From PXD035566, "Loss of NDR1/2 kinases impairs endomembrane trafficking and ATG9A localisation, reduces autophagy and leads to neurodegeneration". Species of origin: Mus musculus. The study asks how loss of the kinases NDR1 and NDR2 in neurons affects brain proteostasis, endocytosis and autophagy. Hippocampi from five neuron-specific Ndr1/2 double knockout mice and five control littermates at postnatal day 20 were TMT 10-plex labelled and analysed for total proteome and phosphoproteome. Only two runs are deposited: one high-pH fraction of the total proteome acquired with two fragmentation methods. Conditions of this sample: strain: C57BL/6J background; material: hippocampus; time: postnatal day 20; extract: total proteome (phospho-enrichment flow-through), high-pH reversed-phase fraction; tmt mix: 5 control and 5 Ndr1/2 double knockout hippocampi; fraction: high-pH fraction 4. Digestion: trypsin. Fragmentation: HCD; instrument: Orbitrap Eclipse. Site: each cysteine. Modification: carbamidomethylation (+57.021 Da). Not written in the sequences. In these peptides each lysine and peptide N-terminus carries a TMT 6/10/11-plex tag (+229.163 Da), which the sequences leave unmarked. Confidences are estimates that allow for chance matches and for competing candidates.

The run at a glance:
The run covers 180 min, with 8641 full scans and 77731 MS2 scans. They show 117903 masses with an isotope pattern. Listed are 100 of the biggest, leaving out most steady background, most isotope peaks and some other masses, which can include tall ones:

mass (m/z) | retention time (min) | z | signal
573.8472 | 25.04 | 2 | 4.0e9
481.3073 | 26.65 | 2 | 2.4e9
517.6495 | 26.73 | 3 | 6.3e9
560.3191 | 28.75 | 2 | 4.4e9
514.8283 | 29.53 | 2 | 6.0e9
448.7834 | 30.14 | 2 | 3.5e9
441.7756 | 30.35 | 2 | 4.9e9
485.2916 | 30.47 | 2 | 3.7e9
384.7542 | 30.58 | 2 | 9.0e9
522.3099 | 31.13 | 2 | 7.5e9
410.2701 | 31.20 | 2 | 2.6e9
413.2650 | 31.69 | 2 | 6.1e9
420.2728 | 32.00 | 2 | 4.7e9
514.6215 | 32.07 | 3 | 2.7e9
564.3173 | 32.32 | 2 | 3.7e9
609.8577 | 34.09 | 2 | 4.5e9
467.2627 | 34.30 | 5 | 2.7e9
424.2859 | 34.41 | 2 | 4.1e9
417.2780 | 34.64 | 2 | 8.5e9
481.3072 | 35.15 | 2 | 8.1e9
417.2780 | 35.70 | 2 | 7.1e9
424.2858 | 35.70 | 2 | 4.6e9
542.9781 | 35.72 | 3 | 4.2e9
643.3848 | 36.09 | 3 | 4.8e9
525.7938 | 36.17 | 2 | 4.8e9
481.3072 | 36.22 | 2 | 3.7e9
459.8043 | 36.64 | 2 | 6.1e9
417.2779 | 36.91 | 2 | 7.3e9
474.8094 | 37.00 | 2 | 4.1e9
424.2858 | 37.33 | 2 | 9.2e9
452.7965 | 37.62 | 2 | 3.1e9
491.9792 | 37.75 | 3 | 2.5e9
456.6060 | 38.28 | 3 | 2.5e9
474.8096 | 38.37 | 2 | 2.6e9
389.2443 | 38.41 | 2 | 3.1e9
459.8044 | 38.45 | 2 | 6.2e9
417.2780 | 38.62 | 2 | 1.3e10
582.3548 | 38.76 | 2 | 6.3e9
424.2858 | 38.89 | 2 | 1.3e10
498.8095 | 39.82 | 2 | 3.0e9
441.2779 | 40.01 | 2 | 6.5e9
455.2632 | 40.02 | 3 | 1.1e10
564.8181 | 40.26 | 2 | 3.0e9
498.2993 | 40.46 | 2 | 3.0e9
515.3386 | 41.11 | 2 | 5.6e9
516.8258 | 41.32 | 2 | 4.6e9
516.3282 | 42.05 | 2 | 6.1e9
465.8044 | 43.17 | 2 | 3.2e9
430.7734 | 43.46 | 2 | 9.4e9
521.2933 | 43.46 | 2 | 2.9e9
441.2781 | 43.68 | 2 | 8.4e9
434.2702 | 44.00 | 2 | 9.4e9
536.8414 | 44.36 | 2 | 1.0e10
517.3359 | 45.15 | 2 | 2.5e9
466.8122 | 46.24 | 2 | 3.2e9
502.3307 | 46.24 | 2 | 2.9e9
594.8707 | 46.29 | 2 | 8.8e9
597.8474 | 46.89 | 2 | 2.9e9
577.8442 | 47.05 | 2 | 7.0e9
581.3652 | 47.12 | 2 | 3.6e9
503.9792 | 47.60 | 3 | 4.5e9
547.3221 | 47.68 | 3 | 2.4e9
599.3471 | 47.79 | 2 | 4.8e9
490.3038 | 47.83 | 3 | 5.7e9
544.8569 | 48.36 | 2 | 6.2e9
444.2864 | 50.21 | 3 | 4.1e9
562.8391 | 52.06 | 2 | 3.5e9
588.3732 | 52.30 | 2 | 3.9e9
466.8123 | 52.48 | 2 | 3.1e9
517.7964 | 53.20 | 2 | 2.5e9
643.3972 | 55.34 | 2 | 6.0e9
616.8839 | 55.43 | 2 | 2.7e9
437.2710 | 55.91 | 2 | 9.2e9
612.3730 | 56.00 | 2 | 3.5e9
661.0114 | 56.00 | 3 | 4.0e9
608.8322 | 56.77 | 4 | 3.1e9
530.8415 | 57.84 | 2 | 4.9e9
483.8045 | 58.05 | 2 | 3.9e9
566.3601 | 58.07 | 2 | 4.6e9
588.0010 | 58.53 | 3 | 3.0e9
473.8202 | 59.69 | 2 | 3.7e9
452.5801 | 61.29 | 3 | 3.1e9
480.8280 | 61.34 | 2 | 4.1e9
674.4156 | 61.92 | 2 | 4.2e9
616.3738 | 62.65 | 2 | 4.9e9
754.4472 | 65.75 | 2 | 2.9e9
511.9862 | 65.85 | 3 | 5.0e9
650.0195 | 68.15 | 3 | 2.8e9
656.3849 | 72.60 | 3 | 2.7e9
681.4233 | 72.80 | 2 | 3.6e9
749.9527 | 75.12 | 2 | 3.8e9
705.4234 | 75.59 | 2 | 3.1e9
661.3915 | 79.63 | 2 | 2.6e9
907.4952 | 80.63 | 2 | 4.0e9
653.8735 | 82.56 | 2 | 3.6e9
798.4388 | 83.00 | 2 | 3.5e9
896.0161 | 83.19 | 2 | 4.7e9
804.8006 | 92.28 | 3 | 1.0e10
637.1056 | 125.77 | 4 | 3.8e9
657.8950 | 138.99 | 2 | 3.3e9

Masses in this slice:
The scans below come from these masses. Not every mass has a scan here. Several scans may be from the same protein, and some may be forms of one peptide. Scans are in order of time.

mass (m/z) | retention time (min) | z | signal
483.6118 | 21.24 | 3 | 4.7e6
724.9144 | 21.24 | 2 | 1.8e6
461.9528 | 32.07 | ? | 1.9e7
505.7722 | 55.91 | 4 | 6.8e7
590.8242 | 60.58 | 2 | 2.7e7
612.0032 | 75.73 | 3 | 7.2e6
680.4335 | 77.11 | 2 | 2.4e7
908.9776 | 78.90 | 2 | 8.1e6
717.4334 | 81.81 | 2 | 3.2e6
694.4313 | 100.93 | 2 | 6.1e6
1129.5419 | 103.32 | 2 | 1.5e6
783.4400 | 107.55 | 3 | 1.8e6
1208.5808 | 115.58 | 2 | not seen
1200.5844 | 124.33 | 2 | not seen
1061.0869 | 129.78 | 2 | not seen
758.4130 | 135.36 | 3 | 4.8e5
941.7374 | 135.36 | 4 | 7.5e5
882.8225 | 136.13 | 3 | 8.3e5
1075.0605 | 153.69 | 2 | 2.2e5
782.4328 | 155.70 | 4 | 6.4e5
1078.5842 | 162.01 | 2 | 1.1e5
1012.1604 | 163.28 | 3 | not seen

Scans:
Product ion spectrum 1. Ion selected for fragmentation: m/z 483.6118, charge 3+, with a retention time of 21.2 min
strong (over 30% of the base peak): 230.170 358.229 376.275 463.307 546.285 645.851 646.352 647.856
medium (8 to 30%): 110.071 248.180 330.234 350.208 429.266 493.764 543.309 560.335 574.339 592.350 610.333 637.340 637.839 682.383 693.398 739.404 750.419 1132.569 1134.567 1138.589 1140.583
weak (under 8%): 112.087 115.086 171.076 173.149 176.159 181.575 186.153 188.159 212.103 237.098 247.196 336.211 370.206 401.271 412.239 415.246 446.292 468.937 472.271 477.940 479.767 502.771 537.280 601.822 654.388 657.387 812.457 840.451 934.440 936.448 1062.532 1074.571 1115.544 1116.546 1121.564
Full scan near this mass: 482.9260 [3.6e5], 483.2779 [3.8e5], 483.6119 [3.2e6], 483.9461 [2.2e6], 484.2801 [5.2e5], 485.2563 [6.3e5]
Top hit: QANRGTESK (99%)
From: Trafficking protein particle complex subunit 3 (Trappc3, O55013)
Matched peaks: 112.087 immonium R-NH3, 230.170 intact tag, 330.234 a1, 350.208 b4++, 358.229 b1, 370.206 b5-NH3++, 376.275 y1, 401.271 a2, 412.239 b2-NH3, 429.266 b2, 463.307 y2, 477.940 p-NH3+++, 493.764 b7++, 537.280 b8++, 543.309 b3, 574.339 y3-H2O, 592.350 y3, 682.383 b4-NH3, 693.398 y4, 739.404 b5-NH3, 750.419 y5, 840.451 b6-NH3, 1074.571 y8-NH3

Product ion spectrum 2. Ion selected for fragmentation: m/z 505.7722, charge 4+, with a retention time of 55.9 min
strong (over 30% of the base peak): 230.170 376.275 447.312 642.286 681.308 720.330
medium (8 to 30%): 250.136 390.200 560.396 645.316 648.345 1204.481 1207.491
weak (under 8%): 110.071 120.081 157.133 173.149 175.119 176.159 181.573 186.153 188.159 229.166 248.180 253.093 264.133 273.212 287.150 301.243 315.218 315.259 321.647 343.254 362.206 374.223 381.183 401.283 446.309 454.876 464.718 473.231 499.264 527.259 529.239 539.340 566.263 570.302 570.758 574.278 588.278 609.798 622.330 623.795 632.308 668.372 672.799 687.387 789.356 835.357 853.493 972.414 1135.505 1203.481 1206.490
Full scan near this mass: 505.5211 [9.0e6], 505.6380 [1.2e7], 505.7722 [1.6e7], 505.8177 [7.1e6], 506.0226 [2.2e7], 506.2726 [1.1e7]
Top hit: CHDFRETADVIAK (99%)
From: Trafficking protein particle complex subunit 3 (Trappc3, O55013)
Matched peaks: 110.071 immonium H, 120.081 immonium F, 230.170 intact tag, 253.093 internal HD, 264.133 b2++, 321.647 b3++, 362.206 a1, 376.275 y1, 390.200 b1, 447.312 y2, 464.718 b5-NH3++, 473.231 b5++, 499.264 a2, 527.259 b2, 529.239 b6-NH3++, 560.396 y3, 588.278 b7++, 623.795 b8++, 642.286 b3, 672.799 b9-NH3++, 681.308 b9++, 789.356 b4

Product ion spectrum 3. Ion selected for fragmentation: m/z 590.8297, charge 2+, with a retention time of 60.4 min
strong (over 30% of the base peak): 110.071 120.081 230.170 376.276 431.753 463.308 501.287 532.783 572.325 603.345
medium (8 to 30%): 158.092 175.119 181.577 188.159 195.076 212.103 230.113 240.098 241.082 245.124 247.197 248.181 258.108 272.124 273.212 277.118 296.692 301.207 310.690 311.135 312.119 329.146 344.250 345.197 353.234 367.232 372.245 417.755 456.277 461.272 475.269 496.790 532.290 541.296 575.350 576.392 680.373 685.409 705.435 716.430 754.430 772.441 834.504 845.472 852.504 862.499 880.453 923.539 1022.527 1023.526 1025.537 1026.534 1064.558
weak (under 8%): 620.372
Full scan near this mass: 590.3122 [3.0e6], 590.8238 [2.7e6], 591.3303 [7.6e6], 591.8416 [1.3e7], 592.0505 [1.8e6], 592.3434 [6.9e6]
Top hit: AAEAISFSR (99%)
From: Mitochondrial inner membrane m-AAA protease component paraplegin (Spg7, Q3ULF4)
Matched peaks: 120.081 immonium F, 158.092 y1-NH3, 175.119 y1, 230.170 intact tag, 245.124 y2-NH3, 272.124 internal AEA, 273.212 a1, 301.207 b1, 344.250 a2, 372.245 b2, 501.287 b3, 572.325 b4, 680.373 y6, 685.409 b5, 754.430 b6-H2O, 772.441 b6, 880.453 y8

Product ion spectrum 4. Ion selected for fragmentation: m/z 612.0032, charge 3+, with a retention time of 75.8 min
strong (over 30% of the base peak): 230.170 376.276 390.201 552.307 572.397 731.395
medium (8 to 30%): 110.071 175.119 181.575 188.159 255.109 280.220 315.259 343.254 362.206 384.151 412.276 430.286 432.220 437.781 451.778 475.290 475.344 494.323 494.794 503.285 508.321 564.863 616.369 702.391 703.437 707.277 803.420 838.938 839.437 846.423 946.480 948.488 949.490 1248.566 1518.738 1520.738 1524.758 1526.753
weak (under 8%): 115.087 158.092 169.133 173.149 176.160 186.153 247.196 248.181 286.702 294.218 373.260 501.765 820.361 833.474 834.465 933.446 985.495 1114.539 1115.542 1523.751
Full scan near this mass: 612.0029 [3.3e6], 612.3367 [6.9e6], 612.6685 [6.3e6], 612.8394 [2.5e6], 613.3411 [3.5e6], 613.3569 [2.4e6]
Top hit: CLIDDREMPVK (99%)
From: Importin-7 (Ipo7, Q9EPL8)
Matched peaks: 230.170 intact tag, 286.702 y3++, 362.206 a1, 376.276 y1, 390.201 b1, 475.290 a2, 475.344 y2, 494.794 y6++, 501.765 b6++, 503.285 b2, 552.307 y7++, 572.397 y3, 616.369 b3, 703.437 y4, 731.395 b4, 846.423 b5, 985.495 b6-NH3, 1114.539 b7-NH3, 1115.542 b7-NH3 iso1
Probable second peptide in the scan: KWELICDQER [z=3] - 175.119 y1, 432.220 y3, 707.277 y5, 820.361 y6, 933.446 y7, 1248.566 y9

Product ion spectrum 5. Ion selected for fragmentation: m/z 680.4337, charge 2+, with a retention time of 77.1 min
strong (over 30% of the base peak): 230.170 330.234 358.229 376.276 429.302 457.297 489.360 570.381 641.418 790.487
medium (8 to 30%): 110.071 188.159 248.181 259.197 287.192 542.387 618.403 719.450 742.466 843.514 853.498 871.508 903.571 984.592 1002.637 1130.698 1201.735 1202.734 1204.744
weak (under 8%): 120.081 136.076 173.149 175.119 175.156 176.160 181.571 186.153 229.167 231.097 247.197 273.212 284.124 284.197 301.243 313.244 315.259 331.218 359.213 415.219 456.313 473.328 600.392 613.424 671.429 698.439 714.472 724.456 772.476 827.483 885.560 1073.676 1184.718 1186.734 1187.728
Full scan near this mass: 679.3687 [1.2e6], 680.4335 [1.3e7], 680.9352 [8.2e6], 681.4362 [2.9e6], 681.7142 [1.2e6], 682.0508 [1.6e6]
Top hit: GAVIATELK (99%)
From: Eukaryotic translation initiation factor 3 subunit D (Eif3d, O70194)
Matched peaks: 230.170 intact tag, 231.097 internal TE, 259.197 a1, 284.197 internal AVI, 287.192 b1, 330.234 a2, 358.229 b2, 376.276 y1, 415.219 internal IATE, 429.302 a3, 457.297 b3, 489.360 y2, 542.387 a4, 570.381 b4, 600.392 y3-H2O, 613.424 a5, 618.403 y3, 641.418 b5, 671.429 p-H2O++, 714.472 a6, 719.450 y4, 724.456 b6-H2O, 742.466 b6, 772.476 y5-H2O, 790.487 y5, 843.514 a7, 853.498 b7-H2O, 871.508 b7, 885.560 y6-H2O, 903.571 y6, 984.592 b8, 1002.637 y7, 1073.676 y8

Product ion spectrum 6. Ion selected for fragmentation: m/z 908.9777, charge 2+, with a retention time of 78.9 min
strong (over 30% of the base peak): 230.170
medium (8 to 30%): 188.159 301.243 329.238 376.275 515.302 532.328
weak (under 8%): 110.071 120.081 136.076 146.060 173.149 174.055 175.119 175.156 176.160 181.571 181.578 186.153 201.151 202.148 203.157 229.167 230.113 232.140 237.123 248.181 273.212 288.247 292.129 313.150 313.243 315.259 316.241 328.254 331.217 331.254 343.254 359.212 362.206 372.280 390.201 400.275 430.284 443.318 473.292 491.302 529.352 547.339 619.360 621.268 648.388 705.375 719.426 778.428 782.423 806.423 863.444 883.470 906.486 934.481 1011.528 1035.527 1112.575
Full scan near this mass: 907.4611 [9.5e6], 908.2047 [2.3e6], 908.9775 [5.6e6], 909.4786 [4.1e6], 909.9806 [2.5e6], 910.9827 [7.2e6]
Top hit: VADW(kyn)TGATYQDK (90%)
From: Eukaryotic translation initiation factor 3 subunit D (Eif3d, O70194)
Matched peaks: 136.076 immonium Y, 230.113 internal TGA, 230.170 intact tag, 301.243 a1, 329.238 b1, 372.280 a2, 376.275 y1, 400.275 b2, 473.292 y2-H2O, 491.302 y2, 515.302 b3, 619.360 y3, 705.375 b4, 778.428 a5, 782.423 y4, 806.423 b5, 863.444 b6, 883.470 y5, 906.486 a7, 934.481 b7, 1011.528 y7, 1035.527 b8, 1112.575 y8

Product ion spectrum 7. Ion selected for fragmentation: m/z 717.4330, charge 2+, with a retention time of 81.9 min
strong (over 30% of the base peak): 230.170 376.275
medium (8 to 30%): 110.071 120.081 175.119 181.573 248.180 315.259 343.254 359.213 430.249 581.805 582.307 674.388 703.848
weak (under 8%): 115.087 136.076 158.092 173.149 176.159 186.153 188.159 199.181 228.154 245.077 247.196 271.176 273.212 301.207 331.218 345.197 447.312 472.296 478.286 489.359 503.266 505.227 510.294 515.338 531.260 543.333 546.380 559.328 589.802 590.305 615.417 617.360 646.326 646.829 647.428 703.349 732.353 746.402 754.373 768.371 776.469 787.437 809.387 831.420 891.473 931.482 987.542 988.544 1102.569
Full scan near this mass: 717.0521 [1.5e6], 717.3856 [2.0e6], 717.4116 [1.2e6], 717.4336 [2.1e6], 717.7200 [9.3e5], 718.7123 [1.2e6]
Top hit: IESVETGLK (99%)
From: Mitochondrial ribosome-associated GTPase 1 (Mtg1, Q8R2R6)
Matched peaks: 230.170 intact tag, 315.259 a1, 343.254 b1, 376.275 y1, 472.296 b2, 489.359 y2, 546.380 y3, 559.328 b3, 647.428 y4, 776.469 y5, 787.437 b5

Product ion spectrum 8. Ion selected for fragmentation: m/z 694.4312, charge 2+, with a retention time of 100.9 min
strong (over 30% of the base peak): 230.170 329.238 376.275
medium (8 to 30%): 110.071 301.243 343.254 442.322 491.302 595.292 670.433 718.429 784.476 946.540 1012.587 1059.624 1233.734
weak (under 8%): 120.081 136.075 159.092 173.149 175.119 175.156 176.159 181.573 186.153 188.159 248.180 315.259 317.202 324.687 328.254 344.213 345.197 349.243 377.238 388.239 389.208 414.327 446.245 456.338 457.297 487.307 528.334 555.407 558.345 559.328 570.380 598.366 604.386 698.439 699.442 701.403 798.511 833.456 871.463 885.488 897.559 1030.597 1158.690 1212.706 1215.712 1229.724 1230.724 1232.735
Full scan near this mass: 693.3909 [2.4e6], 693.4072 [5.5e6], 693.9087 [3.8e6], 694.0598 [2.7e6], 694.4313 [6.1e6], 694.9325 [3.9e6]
Top hit: VLLDNLDK (99%)
From: Mitochondrial inner membrane m-AAA protease component paraplegin (Spg7, Q3ULF4)
Matched peaks: 230.170 intact tag, 301.243 a1, 329.238 b1, 376.275 y1, 414.327 a2, 442.322 b2, 491.302 y2, 555.407 b3, 604.386 y3, 670.433 b4, 701.403 y4-NH3, 718.429 y4, 784.476 b5, 833.456 y5, 897.559 b6, 946.540 y6, 1012.587 b7, 1059.624 y7

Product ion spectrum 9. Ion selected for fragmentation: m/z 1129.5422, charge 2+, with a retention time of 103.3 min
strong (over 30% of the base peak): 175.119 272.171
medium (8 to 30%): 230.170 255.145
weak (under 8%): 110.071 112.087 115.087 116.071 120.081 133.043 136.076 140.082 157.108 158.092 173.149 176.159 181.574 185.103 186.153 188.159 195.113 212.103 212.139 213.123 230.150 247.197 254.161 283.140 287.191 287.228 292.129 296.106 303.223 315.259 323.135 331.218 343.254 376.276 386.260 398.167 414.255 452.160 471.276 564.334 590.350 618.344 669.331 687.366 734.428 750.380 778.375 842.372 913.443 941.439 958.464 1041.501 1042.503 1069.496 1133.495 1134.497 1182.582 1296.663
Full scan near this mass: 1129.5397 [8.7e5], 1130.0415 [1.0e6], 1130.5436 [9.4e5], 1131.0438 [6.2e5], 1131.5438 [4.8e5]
Top hit: TM(ox)GFCYQILTEPNADPR (90%)
From: Importin-7 (Ipo7, Q9EPL8)
Matched peaks: 112.087 immonium R-NH3, 120.081 immonium F, 133.043 immonium C(cam), 136.076 immonium Y, 157.108 y1-H2O, 158.092 y1-NH3, 175.119 y1, 212.103 internal PN, 230.170 intact tag, 254.161 y2-H2O, 255.145 y2-NH3, 272.171 y2, 283.140 internal PNA, 292.129 internal YQ, 303.223 a1, 331.218 b1, 398.167 internal PNAD, 414.255 b2-CH4SO, 452.160 internal CYQ, 471.276 b3-CH4SO, 618.344 b4-CH4SO, 669.331 y6, 778.375 b5-CH4SO, 842.372 b5, 941.439 b6-CH4SO, 1069.496 b7-CH4SO, 1133.495 b7, 1134.497 b7 iso1, 1182.582 b8-CH4SO

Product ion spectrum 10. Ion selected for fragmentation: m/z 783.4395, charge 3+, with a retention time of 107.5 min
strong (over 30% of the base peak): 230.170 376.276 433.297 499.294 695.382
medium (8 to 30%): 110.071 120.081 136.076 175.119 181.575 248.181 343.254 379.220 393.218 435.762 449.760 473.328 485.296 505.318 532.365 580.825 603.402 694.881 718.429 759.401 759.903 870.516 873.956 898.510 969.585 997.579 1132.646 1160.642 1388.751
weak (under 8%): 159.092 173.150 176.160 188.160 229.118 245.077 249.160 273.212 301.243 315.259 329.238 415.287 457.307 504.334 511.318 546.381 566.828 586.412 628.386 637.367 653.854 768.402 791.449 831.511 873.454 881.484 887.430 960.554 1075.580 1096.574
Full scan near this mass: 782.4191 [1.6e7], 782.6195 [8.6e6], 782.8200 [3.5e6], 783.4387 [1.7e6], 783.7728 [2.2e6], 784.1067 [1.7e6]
Top hit: ARAPCIVYIDEIDAVGK (99%)
From: Mitochondrial inner membrane m-AAA protease component paraplegin (Spg7, Q3ULF4)
Matched peaks: 136.076 immonium Y, 229.118 internal ID, 230.170 intact tag, 245.077 internal DE, 273.212 a1, 376.276 y1, 393.218 b5++, 415.287 y2-H2O, 433.297 y2, 449.760 b6++, 457.307 b2, 499.294 b7++, 511.318 b3-NH3, 532.365 y3, 580.825 b8++, 603.402 y4, 637.367 b9++, 694.881 b10++, 695.382 b10++ iso1, 718.429 y5, 759.401 b11++, 759.903 b11++ iso1, 768.402 b5-NH3, 831.511 y6, 870.516 a6, 873.454 b13++, 873.956 b13++ iso1, 881.484 b6-NH3, 898.510 b6, 960.554 y7, 969.585 a7, 997.579 b7, 1075.580 y8, 1132.646 a8, 1160.642 b8, 1388.751 b10

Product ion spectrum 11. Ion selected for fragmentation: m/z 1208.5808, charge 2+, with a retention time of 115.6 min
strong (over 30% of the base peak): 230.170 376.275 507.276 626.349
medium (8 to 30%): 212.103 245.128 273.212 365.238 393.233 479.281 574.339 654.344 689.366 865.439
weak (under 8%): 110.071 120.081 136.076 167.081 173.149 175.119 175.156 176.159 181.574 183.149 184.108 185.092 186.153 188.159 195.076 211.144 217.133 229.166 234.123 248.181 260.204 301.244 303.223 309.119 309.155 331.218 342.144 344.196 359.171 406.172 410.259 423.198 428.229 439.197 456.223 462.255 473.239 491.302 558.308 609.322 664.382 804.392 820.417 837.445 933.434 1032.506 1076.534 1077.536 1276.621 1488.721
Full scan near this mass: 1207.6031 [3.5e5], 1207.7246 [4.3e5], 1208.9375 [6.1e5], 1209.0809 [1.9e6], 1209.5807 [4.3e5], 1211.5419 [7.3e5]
Top hit: YNFPNPNPFVEDDM(ox)DK (90%)
From: Eukaryotic translation initiation factor 3 subunit D (Eif3d, O70194)
Matched peaks: 120.081 immonium F, 136.076 immonium Y, 184.108 internal PN-CO, 212.103 internal PN, 217.133 internal FP-CO, 230.170 intact tag, 245.128 internal FP, 309.155 internal PNP, 344.196 internal PFV, 359.171 internal NFP, 365.238 a1, 376.275 y1, 393.233 b1, 423.198 internal PNPN, 456.223 internal FPNP, 473.239 internal PFVE, 479.281 a2, 491.302 y2, 507.276 b2, 574.339 y3-CH4SO, 626.349 a3, 654.344 b3, 689.366 y4-CH4SO, 804.392 y5-CH4SO, 837.445 a5, 865.439 b5, 933.434 y6-CH4SO, 1032.506 y7-CH4SO, 1076.534 b7, 1077.536 b7 iso1, 1276.621 y9-CH4SO

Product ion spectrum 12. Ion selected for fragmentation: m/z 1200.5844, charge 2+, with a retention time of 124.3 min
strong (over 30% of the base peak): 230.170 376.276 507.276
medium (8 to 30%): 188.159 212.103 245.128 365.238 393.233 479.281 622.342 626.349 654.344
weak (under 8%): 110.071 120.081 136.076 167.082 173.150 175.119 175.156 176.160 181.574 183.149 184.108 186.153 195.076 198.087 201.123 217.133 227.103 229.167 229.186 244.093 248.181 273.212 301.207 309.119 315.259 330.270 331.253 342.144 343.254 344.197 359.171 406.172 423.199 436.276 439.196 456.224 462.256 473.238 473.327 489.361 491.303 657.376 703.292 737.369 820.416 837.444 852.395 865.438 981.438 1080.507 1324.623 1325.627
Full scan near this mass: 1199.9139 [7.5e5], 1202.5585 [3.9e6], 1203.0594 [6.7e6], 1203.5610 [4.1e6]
Relative to scan 11, this peptide measures about 15.99 Da lighter. Shared peaks include scan 11's b1, b2, b3, b5, y1 and y2.
Top hit: YNFPNPNPFVEDDMDK (99%)
From: Eukaryotic translation initiation factor 3 subunit D (Eif3d, O70194)
Matched peaks: 120.081 immonium F, 136.076 immonium Y, 184.108 internal PN-CO, 212.103 internal PN, 217.133 internal FP-CO, 230.170 intact tag, 245.128 internal FP, 344.197 internal PFV, 359.171 internal NFP, 365.238 a1, 376.276 y1, 393.233 b1, 423.199 internal PNPN, 456.224 internal FPNP, 473.238 internal PFVE, 479.281 a2, 491.303 y2, 507.276 b2, 622.342 y3, 626.349 a3, 654.344 b3, 703.292 internal PFVEDD, 737.369 y4, 837.444 a5, 852.395 y5, 865.438 b5, 981.438 y6, 1080.507 y7, 1324.623 y9, 1325.627 y9 iso1

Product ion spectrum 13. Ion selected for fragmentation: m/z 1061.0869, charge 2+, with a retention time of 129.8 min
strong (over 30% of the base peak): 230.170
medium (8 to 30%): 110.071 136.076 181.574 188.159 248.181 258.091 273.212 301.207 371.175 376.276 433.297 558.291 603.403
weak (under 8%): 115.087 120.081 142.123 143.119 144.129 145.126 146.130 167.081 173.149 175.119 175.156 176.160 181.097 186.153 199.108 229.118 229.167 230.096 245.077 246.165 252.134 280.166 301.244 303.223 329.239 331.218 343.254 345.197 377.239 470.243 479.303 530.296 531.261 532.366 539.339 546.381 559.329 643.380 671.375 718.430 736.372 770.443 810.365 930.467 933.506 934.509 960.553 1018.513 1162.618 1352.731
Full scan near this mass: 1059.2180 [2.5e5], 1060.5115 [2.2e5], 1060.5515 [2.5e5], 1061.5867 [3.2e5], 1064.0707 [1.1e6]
Relative to scan 10, the neutral mass is about 227.14 Da lighter. Shared peaks include that scan's y1, y2, y3, y4, y5 and y7. Shifted by that mass: that scan's b6 to 671.375 (b4 here), b7 to 770.443 (b5 here), b8 to 933.506 (b6 here).
Top hit: APCIVYIDEIDAVGK (99%)
From: Mitochondrial inner membrane m-AAA protease component paraplegin (Spg7, Q3ULF4)
Matched peaks: 136.076 immonium Y, 230.170 intact tag, 273.212 a1, 301.207 b1, 371.175 internal PCI, 376.276 y1, 433.297 y2, 470.243 internal PCIV, 530.296 a3, 532.366 y3, 558.291 b3, 603.403 y4, 643.380 a4, 671.375 b4, 718.430 y5, 770.443 b5, 933.506 b6, 934.509 b6 iso1, 960.553 y7

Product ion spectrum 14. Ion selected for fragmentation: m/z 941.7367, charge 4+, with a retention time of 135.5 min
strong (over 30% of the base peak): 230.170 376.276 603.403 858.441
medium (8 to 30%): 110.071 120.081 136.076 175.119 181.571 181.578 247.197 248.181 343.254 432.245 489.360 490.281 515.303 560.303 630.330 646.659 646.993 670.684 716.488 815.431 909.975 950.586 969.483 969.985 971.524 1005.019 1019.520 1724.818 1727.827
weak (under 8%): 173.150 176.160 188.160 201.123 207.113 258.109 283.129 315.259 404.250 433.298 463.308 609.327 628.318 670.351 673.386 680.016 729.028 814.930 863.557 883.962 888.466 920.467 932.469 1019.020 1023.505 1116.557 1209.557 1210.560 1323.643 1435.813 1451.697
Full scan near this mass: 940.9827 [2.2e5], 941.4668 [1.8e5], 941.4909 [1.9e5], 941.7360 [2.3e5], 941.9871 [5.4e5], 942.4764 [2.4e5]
Top hit: LGDDIDLIVRCEHDGVM(ox)TGANGEVSFINIK picked at isotope +2 (85%)
From: Eukaryotic translation initiation factor 3 subunit D (Eif3d, O70194)
Matched peaks: 110.071 immonium H, 120.081 immonium F, 230.170 intact tag, 315.259 a1, 343.254 b1, 376.276 y1, 489.360 y2, 515.303 b3, 603.403 y3, 630.330 b4, 646.659 b15+++, 646.993 b15+++ iso1, 716.488 y4, 814.930 b12++, 815.431 b12++ iso1, 858.441 b6, 863.557 y5, 950.586 y6, 969.483 b15++, 969.985 b15++ iso1, 971.524 b7, 1019.020 b16++, 1019.520 b16++ iso1

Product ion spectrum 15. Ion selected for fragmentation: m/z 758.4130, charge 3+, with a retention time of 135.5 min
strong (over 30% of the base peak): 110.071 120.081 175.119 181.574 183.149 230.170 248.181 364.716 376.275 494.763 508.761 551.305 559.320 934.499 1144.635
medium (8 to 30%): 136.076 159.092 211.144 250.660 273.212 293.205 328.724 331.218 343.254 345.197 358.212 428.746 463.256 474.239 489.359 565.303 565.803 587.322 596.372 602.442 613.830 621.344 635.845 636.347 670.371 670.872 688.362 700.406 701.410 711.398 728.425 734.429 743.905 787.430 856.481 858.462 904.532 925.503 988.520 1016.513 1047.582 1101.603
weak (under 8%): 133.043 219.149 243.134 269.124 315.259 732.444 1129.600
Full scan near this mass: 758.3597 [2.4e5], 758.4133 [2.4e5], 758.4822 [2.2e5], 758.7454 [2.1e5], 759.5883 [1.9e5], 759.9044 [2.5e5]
Top hit: GRGIDQCIPLFVEAALER (99%)
From: Importin-7 (Ipo7, Q9EPL8)
Matched peaks: 120.081 immonium F, 133.043 immonium C(cam), 175.119 y1, 183.149 internal IP-CO, 211.144 internal IP, 230.170 intact tag, 243.134 internal LE, 250.660 b3++, 358.212 internal PLF, 364.716 b5++, 428.746 b6++, 508.761 b7++, 559.320 y5, 565.303 b8++, 565.803 b8++ iso1, 596.372 b4-NH3, 613.830 b9++, 670.371 b10++, 670.872 b10++ iso1, 688.362 y6, 711.398 b5-NH3, 728.425 b5, 743.905 b11++, 787.430 y7, 856.481 b6, 934.499 y8, 988.520 a7, 1016.513 b7, 1047.582 y9, 1101.603 a8, 1129.600 b8, 1144.635 y10

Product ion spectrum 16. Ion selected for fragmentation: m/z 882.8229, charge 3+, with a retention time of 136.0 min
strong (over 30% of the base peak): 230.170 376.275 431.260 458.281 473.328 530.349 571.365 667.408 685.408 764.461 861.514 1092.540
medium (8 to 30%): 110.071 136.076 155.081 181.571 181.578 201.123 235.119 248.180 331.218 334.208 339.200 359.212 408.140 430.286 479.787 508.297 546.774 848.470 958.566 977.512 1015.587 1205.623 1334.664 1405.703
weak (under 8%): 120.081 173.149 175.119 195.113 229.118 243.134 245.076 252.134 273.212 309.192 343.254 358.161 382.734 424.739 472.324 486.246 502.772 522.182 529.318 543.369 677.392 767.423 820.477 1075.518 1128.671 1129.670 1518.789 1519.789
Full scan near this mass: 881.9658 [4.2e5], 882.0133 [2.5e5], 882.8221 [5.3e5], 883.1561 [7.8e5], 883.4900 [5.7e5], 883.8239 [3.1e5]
Top hit: EVINYEDIEALIGPPPHGPK (99%)
From: Mitochondrial inner membrane m-AAA protease component paraplegin (Spg7, Q3ULF4)
Matched peaks: 110.071 immonium H, 136.076 immonium Y, 155.081 internal GP, 195.113 internal PP, 201.123 internal DI-CO, 229.118 internal DI, 230.170 intact tag, 235.119 internal PH, 243.134 internal IE, 245.076 internal ED, 252.134 internal GPP, 331.218 a1, 334.208 y4++, 358.161 internal EDI, 359.212 b1, 376.275 y1, 382.734 y5++, 408.140 internal YED, 430.286 a2, 431.260 y6++, 458.281 b2, 473.328 y2, 479.787 y7++, 486.246 internal PPPHG, 508.297 y8++, 522.182 internal NYED, 530.349 y3, 543.369 a3, 571.365 b3, 667.408 y4, 685.408 b4, 764.461 y5, 820.477 a5, 848.470 b5, 861.514 y6, 958.566 y7, 977.512 b6, 1015.587 y8, 1075.518 b7-NH3, 1092.540 b7, 1128.671 y9, 1129.670 y9 iso1, 1205.623 b8, 1334.664 b9, 1405.703 b10, 1518.789 b11, 1519.789 b11 iso1

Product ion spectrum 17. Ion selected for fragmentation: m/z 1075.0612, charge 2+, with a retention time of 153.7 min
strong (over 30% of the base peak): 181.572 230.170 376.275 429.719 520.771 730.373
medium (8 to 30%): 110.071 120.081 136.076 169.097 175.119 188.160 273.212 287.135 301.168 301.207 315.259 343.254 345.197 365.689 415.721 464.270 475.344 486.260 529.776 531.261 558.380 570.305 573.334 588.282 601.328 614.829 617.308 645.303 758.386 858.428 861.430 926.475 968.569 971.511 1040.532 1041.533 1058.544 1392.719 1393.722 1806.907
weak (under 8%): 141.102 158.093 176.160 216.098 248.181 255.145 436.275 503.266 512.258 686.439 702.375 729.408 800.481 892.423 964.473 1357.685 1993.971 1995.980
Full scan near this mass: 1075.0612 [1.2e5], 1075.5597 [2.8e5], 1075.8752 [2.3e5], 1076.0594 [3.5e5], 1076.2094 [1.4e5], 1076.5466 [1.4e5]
Top hit: LTCEGAVAVAEFIAESPR (60%)
From: Protein phosphatase 1 regulatory subunit 37 (Ppp1r37, Q8BKR5), if the peptide is right
Matched peaks: 120.081 immonium F, 158.093 y1-NH3, 175.119 y1, 230.170 intact tag, 255.145 y2-NH3, 315.259 a1, 343.254 b1, 861.430 b6
Probable second peptide in the scan: AYHEQLSVAEITNACFEPANQM(ox)VK [z=3] - 376.275 y1, 464.270 b2, 475.344 y2, 601.328 b3, 730.373 b4, 858.428 b5, 971.511 b6, 1058.544 b7

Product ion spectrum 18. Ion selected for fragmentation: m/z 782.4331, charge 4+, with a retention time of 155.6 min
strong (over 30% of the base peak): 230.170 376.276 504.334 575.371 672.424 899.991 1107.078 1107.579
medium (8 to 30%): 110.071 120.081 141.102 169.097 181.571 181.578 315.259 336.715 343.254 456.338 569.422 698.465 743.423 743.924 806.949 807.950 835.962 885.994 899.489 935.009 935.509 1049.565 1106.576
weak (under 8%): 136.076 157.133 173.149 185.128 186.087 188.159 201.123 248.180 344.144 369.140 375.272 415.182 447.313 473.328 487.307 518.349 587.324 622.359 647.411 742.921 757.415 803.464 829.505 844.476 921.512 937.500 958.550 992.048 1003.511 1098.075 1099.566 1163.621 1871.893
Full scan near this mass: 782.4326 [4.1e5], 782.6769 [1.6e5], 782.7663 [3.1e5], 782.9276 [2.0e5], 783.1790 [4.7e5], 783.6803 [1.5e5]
Top hit: no peptide assigned

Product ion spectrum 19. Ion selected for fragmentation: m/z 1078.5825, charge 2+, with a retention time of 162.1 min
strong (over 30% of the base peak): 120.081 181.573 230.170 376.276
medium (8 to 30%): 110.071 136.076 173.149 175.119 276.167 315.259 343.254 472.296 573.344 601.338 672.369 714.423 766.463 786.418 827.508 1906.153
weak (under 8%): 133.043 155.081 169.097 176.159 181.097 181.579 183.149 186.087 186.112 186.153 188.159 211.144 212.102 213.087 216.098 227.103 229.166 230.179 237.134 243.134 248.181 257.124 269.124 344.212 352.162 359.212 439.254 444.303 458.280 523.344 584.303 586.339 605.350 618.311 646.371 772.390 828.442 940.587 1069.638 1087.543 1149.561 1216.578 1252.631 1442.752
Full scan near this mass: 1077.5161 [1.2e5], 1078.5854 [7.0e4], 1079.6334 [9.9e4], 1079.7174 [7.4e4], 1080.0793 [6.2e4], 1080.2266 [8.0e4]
Top hit: LEELLLEASQEAPRDTL (99%)
From: Protein phosphatase 1 regulatory subunit 37 (Ppp1r37, Q8BKR5)
Matched peaks: 230.170 intact tag, 315.259 a1, 343.254 b1, 444.303 a2, 472.296 b2, 573.344 a3, 584.303 y5-NH3, 601.338 b3, 672.369 y6, 714.423 b4, 827.508 b5, 940.587 b6, 1069.638 b7, 1087.543 y10, 1216.578 y11, 1442.752 y13

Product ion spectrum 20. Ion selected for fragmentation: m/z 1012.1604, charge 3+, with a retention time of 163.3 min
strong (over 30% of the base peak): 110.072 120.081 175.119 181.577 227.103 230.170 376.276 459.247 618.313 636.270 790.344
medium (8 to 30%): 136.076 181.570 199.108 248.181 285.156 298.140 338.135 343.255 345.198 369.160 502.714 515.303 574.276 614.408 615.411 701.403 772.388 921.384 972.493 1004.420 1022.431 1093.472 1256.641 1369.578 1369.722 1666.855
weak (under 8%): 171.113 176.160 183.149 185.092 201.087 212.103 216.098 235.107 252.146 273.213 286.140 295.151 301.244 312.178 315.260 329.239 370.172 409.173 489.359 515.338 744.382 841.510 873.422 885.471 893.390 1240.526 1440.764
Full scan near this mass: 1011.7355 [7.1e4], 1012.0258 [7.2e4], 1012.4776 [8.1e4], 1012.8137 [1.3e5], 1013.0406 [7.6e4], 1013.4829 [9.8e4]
Top hit: not identified

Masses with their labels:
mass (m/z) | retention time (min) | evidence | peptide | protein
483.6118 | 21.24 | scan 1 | QANRGTESK | Trappc3
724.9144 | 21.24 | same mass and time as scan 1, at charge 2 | QANRGTESK | Trappc3
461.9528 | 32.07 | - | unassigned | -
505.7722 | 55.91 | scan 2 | CHDFRETADVIAK | Trappc3
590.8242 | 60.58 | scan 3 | AAEAISFSR | Spg7
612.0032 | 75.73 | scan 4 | CLIDDREMPVK | Ipo7
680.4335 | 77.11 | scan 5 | GAVIATELK | Eif3d
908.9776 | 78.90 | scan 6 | VADW(kyn)TGATYQDK | Eif3d
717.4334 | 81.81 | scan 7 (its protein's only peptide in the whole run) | IESVETGLK | Mtg1 (rests on one peptide)
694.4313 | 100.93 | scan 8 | VLLDNLDK | Spg7
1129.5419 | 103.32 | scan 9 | TM(ox)GFCYQILTEPNADPR | Ipo7
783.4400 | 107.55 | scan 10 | ARAPCIVYIDEIDAVGK | Spg7
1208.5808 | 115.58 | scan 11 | YNFPNPNPFVEDDM(ox)DK | Eif3d
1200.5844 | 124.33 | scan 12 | YNFPNPNPFVEDDMDK | Eif3d
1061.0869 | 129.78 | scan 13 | APCIVYIDEIDAVGK | Spg7
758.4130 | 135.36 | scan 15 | GRGIDQCIPLFVEAALER | Ipo7
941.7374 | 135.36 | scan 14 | LGDDIDLIVRCEHDGVM(ox)TGANGEVSFINIK picked at isotope +2 | Eif3d
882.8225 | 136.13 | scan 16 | EVINYEDIEALIGPPPHGPK | Spg7
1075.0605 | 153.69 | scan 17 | LTCEGAVAVAEFIAESPR (uncertain) | Ppp1r37, if the peptide is right
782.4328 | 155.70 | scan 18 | unassigned | -
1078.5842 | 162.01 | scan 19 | LEELLLEASQEAPRDTL | Ppp1r37
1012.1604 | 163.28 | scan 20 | unassigned | -

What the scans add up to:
- Scans 1 and 2: 2 peptides of Trafficking protein particle complex subunit 3 (Trappc3, O55013). These scans cover residues 4-12 and 68-80 of its 180 residues.
- Scans 3, 8, 10, 13 and 16: 5 peptides of Mitochondrial inner membrane m-AAA protease component paraplegin (Spg7, Q3ULF4). These scans cover residues 399-415, 634-642, 717-724 and 736-755 of its 781 residues.
- Scans 4, 9 and 15: 3 peptides of Importin-7 (Ipo7, Q9EPL8). These scans cover residues 411-427, 504-514 and 751-768 of its 1038 residues.
- Scans 5, 6, 11, 12 and 14: 4 peptides of Eukaryotic translation initiation factor 3 subunit D (Eif3d, O70194). These scans cover residues 42-53, 335-350, 365-394 and 418-426 of its 548 residues.